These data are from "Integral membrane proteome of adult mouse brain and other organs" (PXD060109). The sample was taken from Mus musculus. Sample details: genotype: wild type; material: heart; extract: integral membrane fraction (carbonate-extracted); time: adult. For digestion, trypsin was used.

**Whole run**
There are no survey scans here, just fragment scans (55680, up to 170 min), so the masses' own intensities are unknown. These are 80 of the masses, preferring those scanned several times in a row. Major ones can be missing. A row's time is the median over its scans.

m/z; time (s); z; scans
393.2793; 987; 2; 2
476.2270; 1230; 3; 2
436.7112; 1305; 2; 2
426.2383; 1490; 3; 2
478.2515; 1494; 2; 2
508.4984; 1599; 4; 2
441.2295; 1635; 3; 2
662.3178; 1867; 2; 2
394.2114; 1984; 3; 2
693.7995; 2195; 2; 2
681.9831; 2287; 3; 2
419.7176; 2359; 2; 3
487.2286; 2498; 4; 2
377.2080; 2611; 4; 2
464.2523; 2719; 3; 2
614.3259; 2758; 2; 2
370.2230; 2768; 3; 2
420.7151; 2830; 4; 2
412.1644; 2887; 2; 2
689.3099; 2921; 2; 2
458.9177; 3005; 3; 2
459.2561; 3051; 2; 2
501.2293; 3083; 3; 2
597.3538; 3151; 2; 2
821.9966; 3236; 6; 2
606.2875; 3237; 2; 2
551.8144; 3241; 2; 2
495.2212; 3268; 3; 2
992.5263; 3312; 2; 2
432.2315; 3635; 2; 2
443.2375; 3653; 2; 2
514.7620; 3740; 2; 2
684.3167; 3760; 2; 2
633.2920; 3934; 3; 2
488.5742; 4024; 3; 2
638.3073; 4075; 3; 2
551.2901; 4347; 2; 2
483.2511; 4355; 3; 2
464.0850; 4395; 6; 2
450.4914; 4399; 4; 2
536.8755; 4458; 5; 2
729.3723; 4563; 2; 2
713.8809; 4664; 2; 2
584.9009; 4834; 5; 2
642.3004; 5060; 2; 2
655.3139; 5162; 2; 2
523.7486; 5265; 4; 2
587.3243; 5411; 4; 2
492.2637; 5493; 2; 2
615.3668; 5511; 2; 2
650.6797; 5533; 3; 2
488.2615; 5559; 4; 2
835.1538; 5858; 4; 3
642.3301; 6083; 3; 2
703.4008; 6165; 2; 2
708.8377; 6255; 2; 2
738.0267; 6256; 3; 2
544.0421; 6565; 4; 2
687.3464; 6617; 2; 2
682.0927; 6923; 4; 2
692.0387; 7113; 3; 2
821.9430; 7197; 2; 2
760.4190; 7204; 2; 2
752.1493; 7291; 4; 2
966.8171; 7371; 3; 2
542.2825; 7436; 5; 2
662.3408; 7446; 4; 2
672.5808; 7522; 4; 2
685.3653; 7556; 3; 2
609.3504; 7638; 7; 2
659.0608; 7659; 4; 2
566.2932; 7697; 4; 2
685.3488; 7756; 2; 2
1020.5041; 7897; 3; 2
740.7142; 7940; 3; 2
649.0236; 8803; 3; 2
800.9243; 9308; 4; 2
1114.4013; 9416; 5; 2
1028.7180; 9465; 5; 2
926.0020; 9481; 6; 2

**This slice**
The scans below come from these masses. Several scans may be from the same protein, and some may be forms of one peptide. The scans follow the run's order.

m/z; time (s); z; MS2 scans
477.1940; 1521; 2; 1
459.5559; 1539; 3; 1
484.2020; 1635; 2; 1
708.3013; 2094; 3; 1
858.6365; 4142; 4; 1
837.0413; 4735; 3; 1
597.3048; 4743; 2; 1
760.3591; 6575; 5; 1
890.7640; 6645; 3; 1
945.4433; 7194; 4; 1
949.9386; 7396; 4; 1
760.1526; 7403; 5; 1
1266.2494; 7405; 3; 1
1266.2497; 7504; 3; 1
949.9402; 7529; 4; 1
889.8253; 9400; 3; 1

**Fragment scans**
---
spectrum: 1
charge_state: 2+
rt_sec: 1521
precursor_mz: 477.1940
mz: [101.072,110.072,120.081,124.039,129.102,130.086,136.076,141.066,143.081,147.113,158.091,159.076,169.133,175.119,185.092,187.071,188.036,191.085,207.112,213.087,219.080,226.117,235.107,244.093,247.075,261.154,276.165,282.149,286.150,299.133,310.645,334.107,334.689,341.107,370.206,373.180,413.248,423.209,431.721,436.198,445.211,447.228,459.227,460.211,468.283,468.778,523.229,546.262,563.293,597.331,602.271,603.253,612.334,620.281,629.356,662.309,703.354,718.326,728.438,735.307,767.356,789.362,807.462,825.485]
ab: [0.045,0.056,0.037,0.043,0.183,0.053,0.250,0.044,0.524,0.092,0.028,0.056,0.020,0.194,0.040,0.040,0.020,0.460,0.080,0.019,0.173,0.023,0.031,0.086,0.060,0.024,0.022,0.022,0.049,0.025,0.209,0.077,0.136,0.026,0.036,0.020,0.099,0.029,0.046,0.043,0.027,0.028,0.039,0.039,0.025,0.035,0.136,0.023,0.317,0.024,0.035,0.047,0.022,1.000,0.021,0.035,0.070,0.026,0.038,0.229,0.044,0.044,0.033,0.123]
Likeliest peptide: SMDPSC(+57.02)TR
Certainty: near certain, 99%
Protein: Myeloid-associated differentiation marker (Myadm, O35682)
Fragment annotation: 620.281 y(5) | 191.085 a(2) | 735.307 y(6) | 310.645 y(5)^2 | 175.119 y(1) | 219.080 b(2) | 523.229 y(4) | 334.107 b(3) | 247.075 MD internal | 603.253 y(5)-NH3 | 436.198 y(3) | 185.092 PS internal | 602.271 y(5)-H2O | 158.091 y(1)-NH3 | 276.165 y(2) | 213.087 DP internal

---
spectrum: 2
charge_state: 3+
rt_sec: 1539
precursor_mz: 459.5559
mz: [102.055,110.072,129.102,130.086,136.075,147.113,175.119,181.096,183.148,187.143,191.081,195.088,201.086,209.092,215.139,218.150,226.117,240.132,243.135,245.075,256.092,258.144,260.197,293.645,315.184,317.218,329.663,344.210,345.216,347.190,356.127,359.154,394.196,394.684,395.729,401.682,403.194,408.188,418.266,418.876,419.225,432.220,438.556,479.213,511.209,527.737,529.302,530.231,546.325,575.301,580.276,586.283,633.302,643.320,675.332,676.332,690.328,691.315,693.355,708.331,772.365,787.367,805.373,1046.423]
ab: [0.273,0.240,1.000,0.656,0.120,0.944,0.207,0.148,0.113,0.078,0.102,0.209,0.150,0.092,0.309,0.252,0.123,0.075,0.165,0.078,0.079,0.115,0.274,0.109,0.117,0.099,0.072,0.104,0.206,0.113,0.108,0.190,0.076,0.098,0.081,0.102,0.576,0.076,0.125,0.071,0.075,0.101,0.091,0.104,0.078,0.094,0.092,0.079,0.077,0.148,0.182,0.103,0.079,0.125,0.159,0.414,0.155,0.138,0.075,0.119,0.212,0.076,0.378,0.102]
Likeliest peptide: (+27.99)-AKKDDTDDEIAK
Certainty: likely, 75%
Not ruled out: AKK(+27.99)DDTDDEIAK (long shot, 5%); AK(+27.99)KDDTDDEIAK (long shot, 5%)
Localization is not certain.
Protein: Calnexin (Canx, P35564)
Fragment annotation (best match): 129.102 y(1)-H2O | 147.113 y(1) | 130.086 y(1)-NH3 | 102.055 immonium E | 218.150 y(2) | 359.154 KDD internal | 690.328 y(6) | 575.301 y(5) | 293.645 b(5)^2 | 586.283 b(5) | 401.682 b(7)^2 | 1046.423 b(9)

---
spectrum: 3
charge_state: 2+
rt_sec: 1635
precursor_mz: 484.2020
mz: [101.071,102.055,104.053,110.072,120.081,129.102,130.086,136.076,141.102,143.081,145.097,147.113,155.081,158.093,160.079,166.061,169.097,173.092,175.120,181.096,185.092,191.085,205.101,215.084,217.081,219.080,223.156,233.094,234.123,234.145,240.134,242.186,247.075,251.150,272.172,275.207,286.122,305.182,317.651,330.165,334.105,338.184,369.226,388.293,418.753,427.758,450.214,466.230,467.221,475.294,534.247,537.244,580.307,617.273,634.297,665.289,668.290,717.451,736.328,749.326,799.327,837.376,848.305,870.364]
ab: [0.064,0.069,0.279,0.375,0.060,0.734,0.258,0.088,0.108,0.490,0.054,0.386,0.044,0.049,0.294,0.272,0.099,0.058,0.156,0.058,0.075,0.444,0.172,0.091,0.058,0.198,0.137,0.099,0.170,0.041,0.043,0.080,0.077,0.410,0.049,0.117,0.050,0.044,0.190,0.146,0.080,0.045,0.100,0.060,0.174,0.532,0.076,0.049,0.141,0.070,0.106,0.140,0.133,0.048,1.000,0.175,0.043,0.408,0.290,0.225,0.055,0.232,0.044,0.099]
Relative to scan 1, this peptide measures about 14.02 Da heavier. Recurring here: that scan's b(2), b(3) and y(1). Shifted by that mass, divided by the ion's charge: scan 1's y(3) to 450.214, y(4) to 537.244, y(5) to 634.297, y(5)^2 to 317.651, y(6) to 749.326.
Likeliest peptide: SMDPSC(+71.04)TR
Certainty: likely, 75%
Protein: Myeloid-associated differentiation marker (Myadm, O35682), if the peptide is right
Fragment annotation: 634.297 y(5) | 191.085 a(2) | 104.053 immonium M | 749.326 y(6) | 219.080 b(2) | 317.651 y(5)^2 | 175.120 y(1) | 537.244 y(4) | 334.105 b(3) | 450.214 y(3) | 158.093 y(1)-NH3 | 617.273 y(5)-NH3

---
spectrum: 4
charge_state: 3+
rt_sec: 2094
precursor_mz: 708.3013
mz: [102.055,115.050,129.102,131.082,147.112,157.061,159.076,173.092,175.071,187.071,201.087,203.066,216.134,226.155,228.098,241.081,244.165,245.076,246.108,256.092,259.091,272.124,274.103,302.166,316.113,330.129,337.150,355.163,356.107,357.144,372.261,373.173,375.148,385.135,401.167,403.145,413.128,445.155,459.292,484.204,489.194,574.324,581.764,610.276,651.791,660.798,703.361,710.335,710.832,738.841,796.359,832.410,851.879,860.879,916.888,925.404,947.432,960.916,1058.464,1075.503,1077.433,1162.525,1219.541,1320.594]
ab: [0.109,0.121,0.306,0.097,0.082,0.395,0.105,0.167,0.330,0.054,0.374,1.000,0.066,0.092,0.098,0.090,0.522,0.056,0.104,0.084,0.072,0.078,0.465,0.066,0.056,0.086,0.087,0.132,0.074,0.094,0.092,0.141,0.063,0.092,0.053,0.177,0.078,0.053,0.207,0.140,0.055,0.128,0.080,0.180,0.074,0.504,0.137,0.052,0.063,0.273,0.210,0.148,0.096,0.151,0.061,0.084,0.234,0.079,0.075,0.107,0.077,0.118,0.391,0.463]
Likeliest peptide: SDAEEDGVTGSQDEEDSKPK
Certainty: near certain, 99%
Protein: Calnexin (Canx, P35564)
Fragment annotation: 203.066 b(2) | 244.165 y(2) | 660.798 y(12)^2 | 274.103 b(3) | 1320.594 y(12) | 1219.541 y(11) | 201.087 AE internal | 175.071 a(2) | 129.102 y(1)-H2O | 738.841 y(14)^2 | 947.432 y(8) | 796.359 y(15)^2 | 459.292 y(4) | 610.276 y(11)^2 | 403.145 b(4) | 173.092 AE-CO internal | 860.879 y(16)^2 | 832.410 y(7) | 373.173 DGVT internal | 703.361 y(6) | 574.324 y(5) | 1162.525 y(10) | 102.055 immonium E | 1075.503 y(9) | 159.076 TG internal | 246.108 a(3) | 131.082 TG-CO internal | 851.879 y(16)-H2O^2 | 372.261 y(3) | 226.155 y(2)-H2O | 385.135 b(4)-H2O | 241.081 EE-H2O internal | 330.129 AEE internal | 925.404 y(17)^2 | 256.092 b(3)-H2O | 147.112 y(1) | 581.764 y(10)^2 | 960.916 y(18)^2 | 272.124 DGV internal | 1058.464 y(9)-NH3 | 651.791 y(12)-H2O^2 | 259.091 EE internal | 216.134 SK internal | 710.832 y(13)^2 M+1 | 375.148 a(4) | 916.888 y(17)-NH3^2 | 316.113 DAE internal | 245.076 ED internal | 187.071 DA internal | 401.167 EDGV internal | 445.155 DAEE internal | 710.335 y(13)^2

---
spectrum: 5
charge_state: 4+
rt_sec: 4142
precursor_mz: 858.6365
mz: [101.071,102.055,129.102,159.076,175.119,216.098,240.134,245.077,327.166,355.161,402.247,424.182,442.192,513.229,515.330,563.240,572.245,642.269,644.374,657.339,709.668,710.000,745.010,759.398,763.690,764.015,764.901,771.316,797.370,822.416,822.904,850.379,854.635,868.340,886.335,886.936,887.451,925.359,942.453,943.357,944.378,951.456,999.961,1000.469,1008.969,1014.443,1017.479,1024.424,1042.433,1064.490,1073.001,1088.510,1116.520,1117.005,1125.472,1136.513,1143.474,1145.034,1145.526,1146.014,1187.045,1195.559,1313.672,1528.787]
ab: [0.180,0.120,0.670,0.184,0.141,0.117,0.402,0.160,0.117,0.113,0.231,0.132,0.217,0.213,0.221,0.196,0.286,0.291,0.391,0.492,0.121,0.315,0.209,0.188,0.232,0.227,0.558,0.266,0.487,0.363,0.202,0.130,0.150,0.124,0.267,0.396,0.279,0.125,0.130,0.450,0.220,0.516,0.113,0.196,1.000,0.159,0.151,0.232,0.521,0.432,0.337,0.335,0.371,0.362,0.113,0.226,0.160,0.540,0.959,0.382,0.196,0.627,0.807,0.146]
Likeliest peptide: (-17.03)-QKSDAEEDGVTGSQDEEDSKPKAEEDEILNR
Certainty: near certain, 99%
Protein: Calnexin (Canx, P35564)
Fragment annotation: 1008.969 y(17)^2 | 1145.526 y(20)^2 M+1 | 1313.672 y(11) | 1195.559 y(21)^2 | 764.901 y(13)^2 | 1145.034 y(20)^2 | 1042.433 b(10) | 951.456 y(16)^2 | 657.339 y(11)^2 | 797.370 y(21)^3 | 943.357 b(9) | 1064.490 y(18)-NH3^2 | 240.134 b(2) | 886.936 y(15)^2 | 644.374 y(5) | 1116.520 y(19)^2 | 822.416 y(14)^2 | 1073.001 y(18)^2 | 1088.510 y(9) | 642.269 b(6) | 572.245 b(11)^2 | 886.335 b(8) | 771.316 b(7) | 763.690 y(20)^3 | 1024.424 b(10)-H2O | 402.247 y(3) | 1136.513 y(20)-NH3^2 | 515.330 y(4) | 442.192 b(4) | 513.229 b(5) | 1000.469 y(8)-NH3 | 1187.045 y(21)-NH3^2 | 563.240 b(11)-H2O^2 | 759.398 y(6) | 159.076 TG internal | 101.071 immonium Q | 1143.474 b(11) | 245.077 ED internal | 1014.443 a(10) | 1017.479 y(8) | 1528.787 y(13) | 175.119 y(1) | 424.182 b(4)-H2O | 942.453 y(16)-H2O^2 | 925.359 b(9)-H2O | 868.340 b(8)-H2O | 102.055 immonium E | 216.098 SQ internal | 327.166 b(3) | 999.961 y(17)-H2O^2 | 1125.472 b(11)-H2O

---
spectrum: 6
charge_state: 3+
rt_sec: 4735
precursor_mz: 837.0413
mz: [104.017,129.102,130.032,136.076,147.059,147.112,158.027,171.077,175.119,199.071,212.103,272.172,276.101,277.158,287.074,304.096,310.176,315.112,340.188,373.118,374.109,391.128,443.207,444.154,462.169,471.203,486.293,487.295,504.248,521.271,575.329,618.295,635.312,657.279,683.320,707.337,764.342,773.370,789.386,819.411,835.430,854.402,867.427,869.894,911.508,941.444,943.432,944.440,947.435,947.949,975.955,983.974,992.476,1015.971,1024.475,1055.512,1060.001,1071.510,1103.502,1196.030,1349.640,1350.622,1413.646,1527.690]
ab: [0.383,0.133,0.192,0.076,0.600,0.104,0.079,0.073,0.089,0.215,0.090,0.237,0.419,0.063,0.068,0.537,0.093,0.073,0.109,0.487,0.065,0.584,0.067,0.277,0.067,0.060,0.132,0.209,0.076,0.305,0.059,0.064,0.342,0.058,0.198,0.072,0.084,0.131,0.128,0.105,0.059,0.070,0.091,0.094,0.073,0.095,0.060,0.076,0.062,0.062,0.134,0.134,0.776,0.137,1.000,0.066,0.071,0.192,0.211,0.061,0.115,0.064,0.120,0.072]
Likeliest peptide: C(+57.02)E(+14.02)SAPGC(+57.02)GVWQRPM(+15.99)IDNPNYK
Certainty: likely, 70%
Not ruled out: C(+57.02)E(+14.02)SAPGC(+57.02)GVW(+15.99)QRPMIDNPNYK (long shot, 15%); C(+57.02)E(+14.02)SAPGC(+57.02)GVWQRP(+15.99)MIDNPNYK (long shot, 5%)
Localization is not certain.
Protein: Calnexin (Canx, P35564)
Fragment annotation (best match): 1024.475 y(17)^2 | 992.476 y(17)-CH4SO^2 | 391.128 b(3) | 304.096 b(2) | 373.118 b(3)-H2O | 276.101 a(2) | 635.312 y(5) | 521.271 y(4) | 444.154 b(4)-H2O | 1103.502 y(19)^2 | 1071.510 y(19)-CH4SO^2 | 1015.971 y(17)-NH3^2 | 975.955 y(16)^2 | 129.102 y(1)-H2O | 789.386 y(12)^2 | 147.112 y(1) | 310.176 y(2) | 867.427 y(14)^2 | 212.103 NP internal | 136.076 immonium Y | 504.248 y(4)-NH3 | 315.112 PGC(+57.02) internal | 1060.001 y(18)^2 | 462.169 b(4) | 618.295 y(5)-NH3 | 947.435 y(15)^2 | 471.203 PGC(+57.02)GV internal | 835.430 y(14)-CH4SO^2 | 657.279 PGC(+57.02)GVW internal

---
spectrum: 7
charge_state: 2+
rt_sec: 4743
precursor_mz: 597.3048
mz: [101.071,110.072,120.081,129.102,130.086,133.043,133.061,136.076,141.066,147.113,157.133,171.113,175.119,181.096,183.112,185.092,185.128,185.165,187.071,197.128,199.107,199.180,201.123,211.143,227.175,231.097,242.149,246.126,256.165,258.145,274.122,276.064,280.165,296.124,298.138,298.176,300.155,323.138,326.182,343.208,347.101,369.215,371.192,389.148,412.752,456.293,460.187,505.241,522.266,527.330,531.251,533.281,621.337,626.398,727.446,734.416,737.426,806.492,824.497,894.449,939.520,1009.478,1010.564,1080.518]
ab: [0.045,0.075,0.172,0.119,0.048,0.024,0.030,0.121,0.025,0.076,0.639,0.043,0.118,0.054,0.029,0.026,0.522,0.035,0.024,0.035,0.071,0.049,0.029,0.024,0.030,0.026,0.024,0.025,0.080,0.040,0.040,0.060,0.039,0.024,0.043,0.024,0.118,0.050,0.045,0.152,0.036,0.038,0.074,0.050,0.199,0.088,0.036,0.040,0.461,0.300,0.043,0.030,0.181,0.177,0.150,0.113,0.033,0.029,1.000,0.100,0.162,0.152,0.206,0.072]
Likeliest peptide: LADC(+57.02)LVPYSR
Certainty: near certain, 99%
Protein: Transmembrane protein 88 (Tmem88, Q9D0N8)
Fragment annotation: 157.133 a(2) | 185.128 b(2) | 522.266 y(4) | 621.337 y(5) | 1009.478 y(8) | 136.076 immonium Y | 300.155 b(3) | 175.119 y(1) | 734.416 y(6) | 894.449 y(7) | 1080.518 y(9) | 389.148 DC(+57.02)L internal | 505.241 y(8)^2 | 347.101 ADC(+57.02) internal | 460.187 b(4) | 133.043 immonium C(cam)
Probable co-eluting peptide: ALADPTVALPAR [z=2] - 256.165 b(3) | 343.208 y(3) | 371.192 b(4) | 456.293 y(4) | 527.330 y(5) | 626.398 y(6) | 727.446 y(7) | 824.497 y(8) | 939.520 y(9) | 1010.564 y(10)

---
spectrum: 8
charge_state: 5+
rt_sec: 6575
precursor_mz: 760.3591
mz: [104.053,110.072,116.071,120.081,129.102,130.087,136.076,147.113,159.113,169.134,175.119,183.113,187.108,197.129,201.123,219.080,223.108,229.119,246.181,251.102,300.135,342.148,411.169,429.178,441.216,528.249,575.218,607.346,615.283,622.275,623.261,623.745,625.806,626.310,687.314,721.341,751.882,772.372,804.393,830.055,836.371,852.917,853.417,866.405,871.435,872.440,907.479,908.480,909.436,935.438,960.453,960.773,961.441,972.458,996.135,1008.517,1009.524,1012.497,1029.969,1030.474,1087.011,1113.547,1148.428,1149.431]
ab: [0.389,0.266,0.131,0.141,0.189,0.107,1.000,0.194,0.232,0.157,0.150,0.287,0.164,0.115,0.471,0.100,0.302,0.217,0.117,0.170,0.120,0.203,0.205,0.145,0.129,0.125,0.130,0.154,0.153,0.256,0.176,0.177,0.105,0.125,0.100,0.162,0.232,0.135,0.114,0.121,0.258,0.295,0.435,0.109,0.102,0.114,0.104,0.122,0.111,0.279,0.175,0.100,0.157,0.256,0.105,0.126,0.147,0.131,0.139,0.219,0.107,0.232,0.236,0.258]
Likeliest peptide: EVMSVPYASTNLEW(+15.99)LHGC(+57.02)PPPYHTFEEPTYVK isolated at M+3
Certainty: likely, 65%
Not ruled out: EVMSVP(+15.99)YASTNLEWLHGC(+57.02)PPPYHTFEEPTYVK isolated at M+3 (long shot, 25%)
Localization is not certain.
Protein: a variant or close relative of Cytochrome c oxidase subunit 1 (Mtco1, P00397)
Fragment annotation (best match): 136.076 immonium Y | 201.123 a(2) | 853.417 y(14)^2 M+1 | 104.053 immonium M | 852.917 y(14)^2 | 110.072 immonium H | 1113.547 y(9) | 1030.474 y(17)^2 M+1 | 229.119 b(2) | 342.148 b(3)-H2O | 147.113 y(1) | 129.102 y(1)-H2O | 961.441 y(16)^2 | 607.346 y(5) | 429.178 b(4)-H2O | 120.081 immonium F | 1029.969 y(17)^2 | 1012.497 y(8) | 528.249 b(5)-H2O | 626.310 y(10)^2 M+1 | 246.181 y(2) | 804.393 y(13)^2 | 130.087 y(1)-NH3 | 625.806 y(10)^2

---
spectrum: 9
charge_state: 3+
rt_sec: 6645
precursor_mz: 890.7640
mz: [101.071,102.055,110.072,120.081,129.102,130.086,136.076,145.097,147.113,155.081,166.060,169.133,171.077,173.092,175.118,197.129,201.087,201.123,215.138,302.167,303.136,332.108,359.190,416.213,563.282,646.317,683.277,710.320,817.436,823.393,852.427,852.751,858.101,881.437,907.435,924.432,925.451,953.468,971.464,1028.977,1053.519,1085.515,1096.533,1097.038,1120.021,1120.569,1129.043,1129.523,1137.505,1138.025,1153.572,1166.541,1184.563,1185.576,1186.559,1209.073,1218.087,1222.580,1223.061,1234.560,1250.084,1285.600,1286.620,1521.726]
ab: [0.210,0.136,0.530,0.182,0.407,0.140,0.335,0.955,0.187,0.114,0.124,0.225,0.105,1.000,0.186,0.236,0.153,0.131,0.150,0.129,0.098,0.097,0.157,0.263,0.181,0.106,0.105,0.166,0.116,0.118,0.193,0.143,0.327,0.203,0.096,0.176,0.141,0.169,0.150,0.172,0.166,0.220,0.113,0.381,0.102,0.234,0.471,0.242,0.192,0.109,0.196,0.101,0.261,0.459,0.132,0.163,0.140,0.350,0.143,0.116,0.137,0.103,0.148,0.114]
Likeliest peptide: TAELSLDQFHDKTPYTIM(+15.99)FGPDK
Certainty: very likely, 90%
Protein: Calnexin (Canx, P35564)
Fragment annotation: 173.092 b(2) | 145.097 a(2) | 110.072 immonium H | 129.102 y(1)-H2O | 136.076 immonium Y | 416.213 y(4) | 1184.563 y(10) | 1120.569 y(10)-CH4SO | 101.071 immonium Q | 147.113 y(1) | 120.081 immonium F | 563.282 y(5) | 924.432 y(8) | 710.320 y(6) | 359.190 y(3) | 130.086 y(1)-NH3 | 102.055 immonium E | 823.393 y(7) | 155.081 b(2)-H2O | 646.317 y(6)-CH4SO | 1285.600 y(11) | 1120.021 y(19)-NH3^2 | 1166.541 y(10)-H2O | 907.435 y(8)-NH3

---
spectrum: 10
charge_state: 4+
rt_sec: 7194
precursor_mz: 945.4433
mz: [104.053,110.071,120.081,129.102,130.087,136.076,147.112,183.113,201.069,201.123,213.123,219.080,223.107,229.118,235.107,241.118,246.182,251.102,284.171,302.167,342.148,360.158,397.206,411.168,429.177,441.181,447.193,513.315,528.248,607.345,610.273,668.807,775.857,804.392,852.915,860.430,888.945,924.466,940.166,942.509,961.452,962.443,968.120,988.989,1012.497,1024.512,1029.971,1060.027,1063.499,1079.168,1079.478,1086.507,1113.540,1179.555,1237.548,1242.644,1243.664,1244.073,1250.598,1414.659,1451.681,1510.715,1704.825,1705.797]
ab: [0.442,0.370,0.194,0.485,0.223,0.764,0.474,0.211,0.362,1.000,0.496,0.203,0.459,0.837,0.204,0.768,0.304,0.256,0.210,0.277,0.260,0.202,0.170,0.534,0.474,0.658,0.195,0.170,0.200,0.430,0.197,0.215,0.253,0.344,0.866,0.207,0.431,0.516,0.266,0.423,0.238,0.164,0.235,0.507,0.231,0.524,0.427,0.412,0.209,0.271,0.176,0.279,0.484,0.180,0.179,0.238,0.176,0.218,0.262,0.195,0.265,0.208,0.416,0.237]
Likeliest peptide: EVMSVPYASTNLEWLHGC(+57.02)PPPYHTFEEPTYVK
Certainty: near certain, 99%
Protein: a variant or close relative of Cytochrome c oxidase subunit 1 (Mtco1, P00397)
Fragment annotation: 201.123 a(2) | 852.915 y(14)^2 | 229.118 b(2) | 136.076 immonium Y | 129.102 y(1)-H2O | 1113.540 y(9) | 147.112 y(1) | 429.177 b(4)-H2O | 104.053 immonium M | 607.345 y(5) | 1029.971 y(17)^2 | 1704.825 y(14) | 110.071 immonium H | 201.069 MS-H2O internal | 804.392 y(13)^2 | 246.182 y(2) | 1086.507 b(19)^2 | 1451.681 y(24)^2 | 1250.598 y(10) | 342.148 b(3)-H2O | 961.452 y(16)^2 | 968.120 y(24)^3 | 1012.497 y(8) | 130.087 y(1)-NH3 | 1244.073 y(20)^2 | 1510.715 y(12) | 235.107 YA internal | 219.080 MS internal | 360.158 b(3) | 528.248 b(5)-H2O | 447.193 b(4) | 120.081 immonium F

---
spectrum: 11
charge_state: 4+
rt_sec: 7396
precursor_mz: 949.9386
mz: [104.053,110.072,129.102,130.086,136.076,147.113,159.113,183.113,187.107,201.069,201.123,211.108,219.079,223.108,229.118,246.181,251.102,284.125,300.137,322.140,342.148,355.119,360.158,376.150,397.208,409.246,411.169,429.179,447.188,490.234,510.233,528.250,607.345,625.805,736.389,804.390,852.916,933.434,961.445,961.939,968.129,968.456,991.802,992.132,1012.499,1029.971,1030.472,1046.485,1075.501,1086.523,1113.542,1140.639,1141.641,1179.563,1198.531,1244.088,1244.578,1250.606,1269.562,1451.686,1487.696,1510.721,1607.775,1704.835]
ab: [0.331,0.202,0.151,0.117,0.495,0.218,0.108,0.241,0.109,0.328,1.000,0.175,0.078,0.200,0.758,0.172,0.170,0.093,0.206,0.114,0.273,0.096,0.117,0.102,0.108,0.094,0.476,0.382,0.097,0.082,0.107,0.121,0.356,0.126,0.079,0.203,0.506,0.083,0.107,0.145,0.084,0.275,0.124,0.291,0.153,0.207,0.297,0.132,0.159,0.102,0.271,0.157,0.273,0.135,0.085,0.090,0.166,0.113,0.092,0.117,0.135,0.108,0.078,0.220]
Likeliest peptide: EVMSVP(+15.99)YASTNLEWLHGC(+57.02)PPPYHTFEEPTYVK isolated at M+2
Certainty: very likely, 85%
Protein: a variant or close relative of Cytochrome c oxidase subunit 1 (Mtco1, P00397)
Fragment annotation: 201.123 a(2) | 229.118 b(2) | 852.916 y(14)^2 | 136.076 immonium Y | 429.179 b(4)-H2O | 607.345 y(5) | 104.053 immonium M | 201.069 MS-H2O internal | 1030.472 y(17)^2 M+1 | 992.132 y(25)^3 M+1 | 968.456 y(24)^3 M+1 | 342.148 b(3)-H2O | 1113.542 y(9) | 1704.835 y(14) | 147.113 y(1) | 1029.971 y(17)^2 | 804.390 y(13)^2 | 110.072 immonium H | 211.108 b(2)-H2O | 246.181 y(2) | 1012.499 y(8) | 129.102 y(1)-H2O | 961.939 y(16)^2 M+1 | 1179.563 y(19)^2 | 625.805 y(10)^2 | 991.802 y(25)^3 | 528.250 b(5)-H2O | 130.086 y(1)-NH3 | 360.158 b(3) | 1451.686 y(24)^2 | 322.140 YAS internal | 1250.606 y(10) | 187.107 SV internal | 159.113 SV-CO internal | 1510.721 y(12) | 961.445 y(16)^2 | 1086.523 y(18)^2 | 447.188 b(4) | 355.119 HGC(+57.02) internal | 409.246 y(3) | 1244.088 y(20)^2 | 968.129 y(24)^3 | 736.389 y(6) | 1607.775 y(13) | 219.079 MS internal

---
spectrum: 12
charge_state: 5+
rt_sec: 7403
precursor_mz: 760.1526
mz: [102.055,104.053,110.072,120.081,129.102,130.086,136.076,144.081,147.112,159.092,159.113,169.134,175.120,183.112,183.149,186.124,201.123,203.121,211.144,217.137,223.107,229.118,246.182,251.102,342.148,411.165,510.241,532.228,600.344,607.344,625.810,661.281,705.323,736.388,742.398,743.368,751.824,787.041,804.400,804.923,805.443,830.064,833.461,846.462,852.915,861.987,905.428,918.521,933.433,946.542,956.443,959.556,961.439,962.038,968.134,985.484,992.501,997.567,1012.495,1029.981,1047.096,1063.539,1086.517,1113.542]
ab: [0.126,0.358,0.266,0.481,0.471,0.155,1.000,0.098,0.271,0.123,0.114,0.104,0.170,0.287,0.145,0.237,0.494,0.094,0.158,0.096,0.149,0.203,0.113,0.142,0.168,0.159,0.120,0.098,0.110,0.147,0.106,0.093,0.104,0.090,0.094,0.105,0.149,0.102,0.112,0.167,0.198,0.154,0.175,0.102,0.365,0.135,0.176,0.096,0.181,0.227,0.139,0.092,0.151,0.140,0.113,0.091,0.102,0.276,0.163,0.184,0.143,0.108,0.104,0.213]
Likeliest peptide: EVM(+15.99)SVPYASTN(+0.98)LEWLHGC(+57.02)PPPYHTFEEPTYVK isolated at M+1
Certainty: likely, 75%
Not ruled out: EVMSVPYASTNLEW(+15.99)LHGC(+57.02)PPPYHTFEEPTYVK isolated at M+2 (long shot, 10%)
Protein: a variant or close relative of Cytochrome c oxidase subunit 1 (Mtco1, P00397)
Fragment annotation (best match): 136.076 immonium Y | 201.123 a(2) | 120.081 immonium F | 129.102 y(1)-H2O | 852.915 y(14)^2 | 104.053 immonium M | 147.112 y(1) | 110.072 immonium H | 1113.542 y(9) | 229.118 b(2) | 1029.981 y(17)^2 | 1012.495 y(8) | 130.086 y(1)-NH3 | 961.439 y(16)^2 | 607.344 y(5) | 102.055 a(1) | 159.092 immonium W | 246.182 y(2) | 804.400 y(13)^2 | 625.810 y(10)^2 | 1086.517 y(18)^2 | 736.388 y(6)

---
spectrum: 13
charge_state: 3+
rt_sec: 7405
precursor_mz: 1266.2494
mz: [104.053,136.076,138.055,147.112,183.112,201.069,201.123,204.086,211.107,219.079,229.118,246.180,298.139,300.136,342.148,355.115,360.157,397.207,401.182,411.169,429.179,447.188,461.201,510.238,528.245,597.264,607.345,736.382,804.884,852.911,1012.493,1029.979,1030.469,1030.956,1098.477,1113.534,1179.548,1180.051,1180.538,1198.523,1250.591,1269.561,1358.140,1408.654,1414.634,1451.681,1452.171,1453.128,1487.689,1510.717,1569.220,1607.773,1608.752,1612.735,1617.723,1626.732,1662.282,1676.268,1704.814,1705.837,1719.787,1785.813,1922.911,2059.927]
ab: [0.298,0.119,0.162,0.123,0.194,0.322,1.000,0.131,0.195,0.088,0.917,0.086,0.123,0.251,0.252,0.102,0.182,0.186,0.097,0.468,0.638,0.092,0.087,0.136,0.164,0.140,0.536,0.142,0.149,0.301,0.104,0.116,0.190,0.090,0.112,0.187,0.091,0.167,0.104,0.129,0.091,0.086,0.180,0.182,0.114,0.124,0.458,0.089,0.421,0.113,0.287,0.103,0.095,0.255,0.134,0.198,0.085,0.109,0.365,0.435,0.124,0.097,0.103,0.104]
Likeliest peptide: EVMSVP(+15.99)YASTNLEWLHGC(+57.02)PPPYHTFEEPTYVK isolated at M+2
Certainty: likely, 80%
Not ruled out: EVM(+15.99)SVPYASTN(+0.98)LEWLHGC(+57.02)PPPYHTFEEPTYVK isolated at M+1 (long shot, 10%)
Protein: a variant or close relative of Cytochrome c oxidase subunit 1 (Mtco1, P00397)
Fragment annotation (best match): 201.123 a(2) | 229.118 b(2) | 429.179 b(4)-H2O | 607.345 y(5) | 1452.171 y(24)^2 M+1 | 1704.814 y(14) | 201.069 MS-H2O internal | 852.911 y(14)^2 | 104.053 immonium M | 342.148 b(3)-H2O | 211.107 b(2)-H2O | 1113.534 y(9) | 360.157 b(3) | 1180.051 y(19)^2 M+1 | 528.245 b(5)-H2O | 736.382 y(6) | 1719.787 b(15)-NH3 | 1451.681 y(24)^2 | 147.112 y(1) | 136.076 immonium Y | 1029.979 y(17)^2 | 1510.717 y(12) | 1012.493 y(8) | 1607.773 y(13) | 355.115 HGC(+57.02) internal | 447.188 b(4) | 1179.548 y(19)^2 | 1250.591 y(10) | 219.079 MS internal | 246.180 y(2)

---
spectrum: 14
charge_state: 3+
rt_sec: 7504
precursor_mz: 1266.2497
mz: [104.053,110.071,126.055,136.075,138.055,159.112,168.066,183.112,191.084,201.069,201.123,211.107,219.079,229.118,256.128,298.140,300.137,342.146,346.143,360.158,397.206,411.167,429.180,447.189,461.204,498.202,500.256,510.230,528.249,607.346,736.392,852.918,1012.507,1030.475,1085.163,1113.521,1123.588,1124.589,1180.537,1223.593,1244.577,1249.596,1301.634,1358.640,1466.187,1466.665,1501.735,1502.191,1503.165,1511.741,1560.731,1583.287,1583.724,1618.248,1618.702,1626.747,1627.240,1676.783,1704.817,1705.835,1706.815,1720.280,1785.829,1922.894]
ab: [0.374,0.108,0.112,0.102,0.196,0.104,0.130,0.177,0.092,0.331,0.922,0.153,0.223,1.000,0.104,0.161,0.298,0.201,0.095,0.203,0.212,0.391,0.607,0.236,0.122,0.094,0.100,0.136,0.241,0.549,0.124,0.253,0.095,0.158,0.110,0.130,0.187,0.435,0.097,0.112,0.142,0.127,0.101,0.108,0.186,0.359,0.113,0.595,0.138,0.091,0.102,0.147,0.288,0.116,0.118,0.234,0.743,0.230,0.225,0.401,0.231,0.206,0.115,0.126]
Likeliest peptide: EVMSVPYASTNLEW(+15.99)LHGC(+57.02)PPPYHTFEEPTYVK isolated at M+2
Certainty: toss-up, 40%
Not ruled out: EVMSVP(+15.99)YASTNLEWLHGC(+57.02)PPPYHTFEEPTYVK isolated at M+2 (long shot, 15%); EVMSVPYASTNLEWLH(+15.99)GC(+57.02)PPPYHTFEEPTYVK isolated at M+2 (long shot, 5%)
Localization is not certain.
Protein: a variant or close relative of Cytochrome c oxidase subunit 1 (Mtco1, P00397), if the peptide is right
Fragment annotation (best match): 229.118 b(2) | 201.123 a(2) | 429.180 b(4)-H2O | 607.346 y(5) | 104.053 immonium M | 852.918 y(14)^2 | 528.249 b(5)-H2O | 447.189 b(4) | 1704.817 y(14) | 360.158 b(3) | 342.146 b(3)-H2O | 211.107 b(2)-H2O | 736.392 y(6) | 110.071 immonium H | 136.075 immonium Y | 1012.507 y(8)

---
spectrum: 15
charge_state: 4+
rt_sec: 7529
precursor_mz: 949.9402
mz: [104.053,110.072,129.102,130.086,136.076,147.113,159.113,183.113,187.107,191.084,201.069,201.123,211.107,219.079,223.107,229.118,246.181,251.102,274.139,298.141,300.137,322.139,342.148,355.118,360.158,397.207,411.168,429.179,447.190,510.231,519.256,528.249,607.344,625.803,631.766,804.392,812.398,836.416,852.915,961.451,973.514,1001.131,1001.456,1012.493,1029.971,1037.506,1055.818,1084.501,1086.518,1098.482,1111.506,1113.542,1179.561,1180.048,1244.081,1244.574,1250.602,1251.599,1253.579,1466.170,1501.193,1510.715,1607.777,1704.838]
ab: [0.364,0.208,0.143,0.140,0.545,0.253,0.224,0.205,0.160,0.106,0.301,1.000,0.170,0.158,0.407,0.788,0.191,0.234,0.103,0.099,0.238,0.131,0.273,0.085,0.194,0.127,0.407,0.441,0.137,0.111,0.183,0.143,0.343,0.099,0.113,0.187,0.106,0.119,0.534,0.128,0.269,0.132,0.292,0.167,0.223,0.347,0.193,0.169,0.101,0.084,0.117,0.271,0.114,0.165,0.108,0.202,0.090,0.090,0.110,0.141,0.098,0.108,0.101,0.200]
Likeliest peptide: EVMSVP(+15.99)YASTNLEWLHGC(+57.02)PPPYHTFEEPTYVK isolated at M+2
Certainty: very likely, 90%
Not ruled out: EVMSVPYASTNLEW(+15.99)LHGC(+57.02)PPPYHTFEEPTYVK isolated at M+2 (long shot, 5%)
Localization is not certain.
Protein: a variant or close relative of Cytochrome c oxidase subunit 1 (Mtco1, P00397)
Fragment annotation (best match): 201.123 a(2) | 229.118 b(2) | 136.076 immonium Y | 852.915 y(14)^2 | 429.179 b(4)-H2O | 104.053 immonium M | 607.344 y(5) | 201.069 MS-H2O internal | 342.148 b(3)-H2O | 1113.542 y(9) | 147.113 y(1) | 159.113 SV-CO internal | 1029.971 y(17)^2 | 110.072 immonium H | 1244.574 y(20)^2 M+1 | 1704.838 y(14) | 360.158 b(3) | 246.181 y(2) | 804.392 y(13)^2 | 211.107 b(2)-H2O | 1012.493 y(8) | 187.107 SV internal | 219.079 MS internal | 528.249 b(5)-H2O | 129.102 y(1)-H2O | 130.086 y(1)-NH3 | 447.190 b(4) | 322.139 YAS internal | 961.451 y(16)^2 | 1179.561 y(19)^2 | 1510.715 y(12) | 1244.081 y(20)^2 | 191.084 MS-CO internal | 1086.518 y(18)^2 | 1607.777 y(13) | 625.803 y(10)^2 | 1250.602 y(10) | 1251.599 y(10) M+1 | 355.118 HGC(+57.02) internal

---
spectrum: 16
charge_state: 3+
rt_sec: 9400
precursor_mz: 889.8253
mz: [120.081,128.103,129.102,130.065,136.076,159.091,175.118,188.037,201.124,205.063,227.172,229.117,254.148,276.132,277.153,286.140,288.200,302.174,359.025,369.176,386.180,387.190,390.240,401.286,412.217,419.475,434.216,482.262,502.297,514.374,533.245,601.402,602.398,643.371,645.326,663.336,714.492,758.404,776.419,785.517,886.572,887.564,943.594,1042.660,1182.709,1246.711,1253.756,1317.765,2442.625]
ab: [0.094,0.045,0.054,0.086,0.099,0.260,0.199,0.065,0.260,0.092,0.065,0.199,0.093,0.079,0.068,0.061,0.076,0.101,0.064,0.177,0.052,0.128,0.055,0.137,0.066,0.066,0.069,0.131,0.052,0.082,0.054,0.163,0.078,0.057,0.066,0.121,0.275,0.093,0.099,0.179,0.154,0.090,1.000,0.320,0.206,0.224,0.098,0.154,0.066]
Likeliest peptide: DIGTLYLLFGAWAGM(+15.99)VGTALSILIR
Certainty: near certain, 99%
Protein: Cytochrome c oxidase subunit 1 (Mtco1, P00397)
Fragment annotation: 943.594 y(9) | 1042.660 y(10) | 714.492 y(6) | 159.091 immonium W | 201.124 a(2) | 1246.711 y(12) | 229.117 b(2) | 175.118 y(1) | 785.517 y(7) | 369.176 b(4)-H2O | 601.402 y(5) | 1317.765 y(13) | 886.572 y(8) | 401.286 y(3) | 482.262 b(5)-H2O | 387.190 b(4) | 663.336 b(6) | 776.419 b(7) | 136.076 immonium Y | 1253.756 y(13)-CH4SO | 120.081 immonium F | 758.404 b(7)-H2O | 205.063 GM(+15.99) internal | 514.374 y(4) | 276.132 FGA internal | 288.200 y(2) | 277.153 LY internal | 645.326 b(6)-H2O | 286.140 b(3) | 390.240 LYL internal | 386.180 GAWA internal

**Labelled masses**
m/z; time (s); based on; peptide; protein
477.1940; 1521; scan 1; SMDPSC(+57.02)TR; Myadm
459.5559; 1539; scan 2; (+27.99)-AKKDDTDDEIAK (site uncertain); Canx
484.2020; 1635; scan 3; SMDPSC(+71.04)TR (uncertain); Myadm, if the peptide is right
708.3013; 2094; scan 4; SDAEEDGVTGSQDEEDSKPK; Canx
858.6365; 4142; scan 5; (-17.03)-QKSDAEEDGVTGSQDEEDSKPKAEEDEILNR; Canx
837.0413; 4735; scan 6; C(+57.02)E(+14.02)SAPGC(+57.02)GVWQRPM(+15.99)IDNPNYK (site uncertain); Canx
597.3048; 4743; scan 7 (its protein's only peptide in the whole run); LADC(+57.02)LVPYSR; Tmem88 (rests on one peptide)
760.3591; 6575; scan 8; EVMSVPYASTNLEW(+15.99)LHGC(+57.02)PPPYHTFEEPTYVK isolated at M+3 (site uncertain); a variant or close relative of Mtco1
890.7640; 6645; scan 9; TAELSLDQFHDKTPYTIM(+15.99)FGPDK; Canx
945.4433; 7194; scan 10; EVMSVPYASTNLEWLHGC(+57.02)PPPYHTFEEPTYVK; a variant or close relative of Mtco1
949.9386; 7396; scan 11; EVMSVP(+15.99)YASTNLEWLHGC(+57.02)PPPYHTFEEPTYVK isolated at M+2; a variant or close relative of Mtco1
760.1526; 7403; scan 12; EVM(+15.99)SVPYASTN(+0.98)LEWLHGC(+57.02)PPPYHTFEEPTYVK isolated at M+1 (modification uncertain); a variant or close relative of Mtco1
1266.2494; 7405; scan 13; EVMSVP(+15.99)YASTNLEWLHGC(+57.02)PPPYHTFEEPTYVK isolated at M+2 (modification uncertain); a variant or close relative of Mtco1
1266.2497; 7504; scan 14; EVMSVPYASTNLEW(+15.99)LHGC(+57.02)PPPYHTFEEPTYVK isolated at M+2 (only a guess); a variant or close relative of Mtco1, if the peptide is right
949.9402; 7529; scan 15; EVMSVP(+15.99)YASTNLEWLHGC(+57.02)PPPYHTFEEPTYVK isolated at M+2 (site uncertain); a variant or close relative of Mtco1
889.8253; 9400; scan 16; DIGTLYLLFGAWAGM(+15.99)VGTALSILIR; Mtco1

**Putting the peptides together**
- Scans 2, 4, 5, 6 and 9: 5 peptides of Calnexin (Canx, P35564). These scans cover residues 89-100, 172-194, 361-381 and 551-581 of its 591 residues.
- Scans 8, 10, 11, 12, 13, 15 and 16: 2 peptides of Cytochrome c oxidase subunit 1 (Mtco1, P00397) or of its close relatives. Scan 14 may belong here too.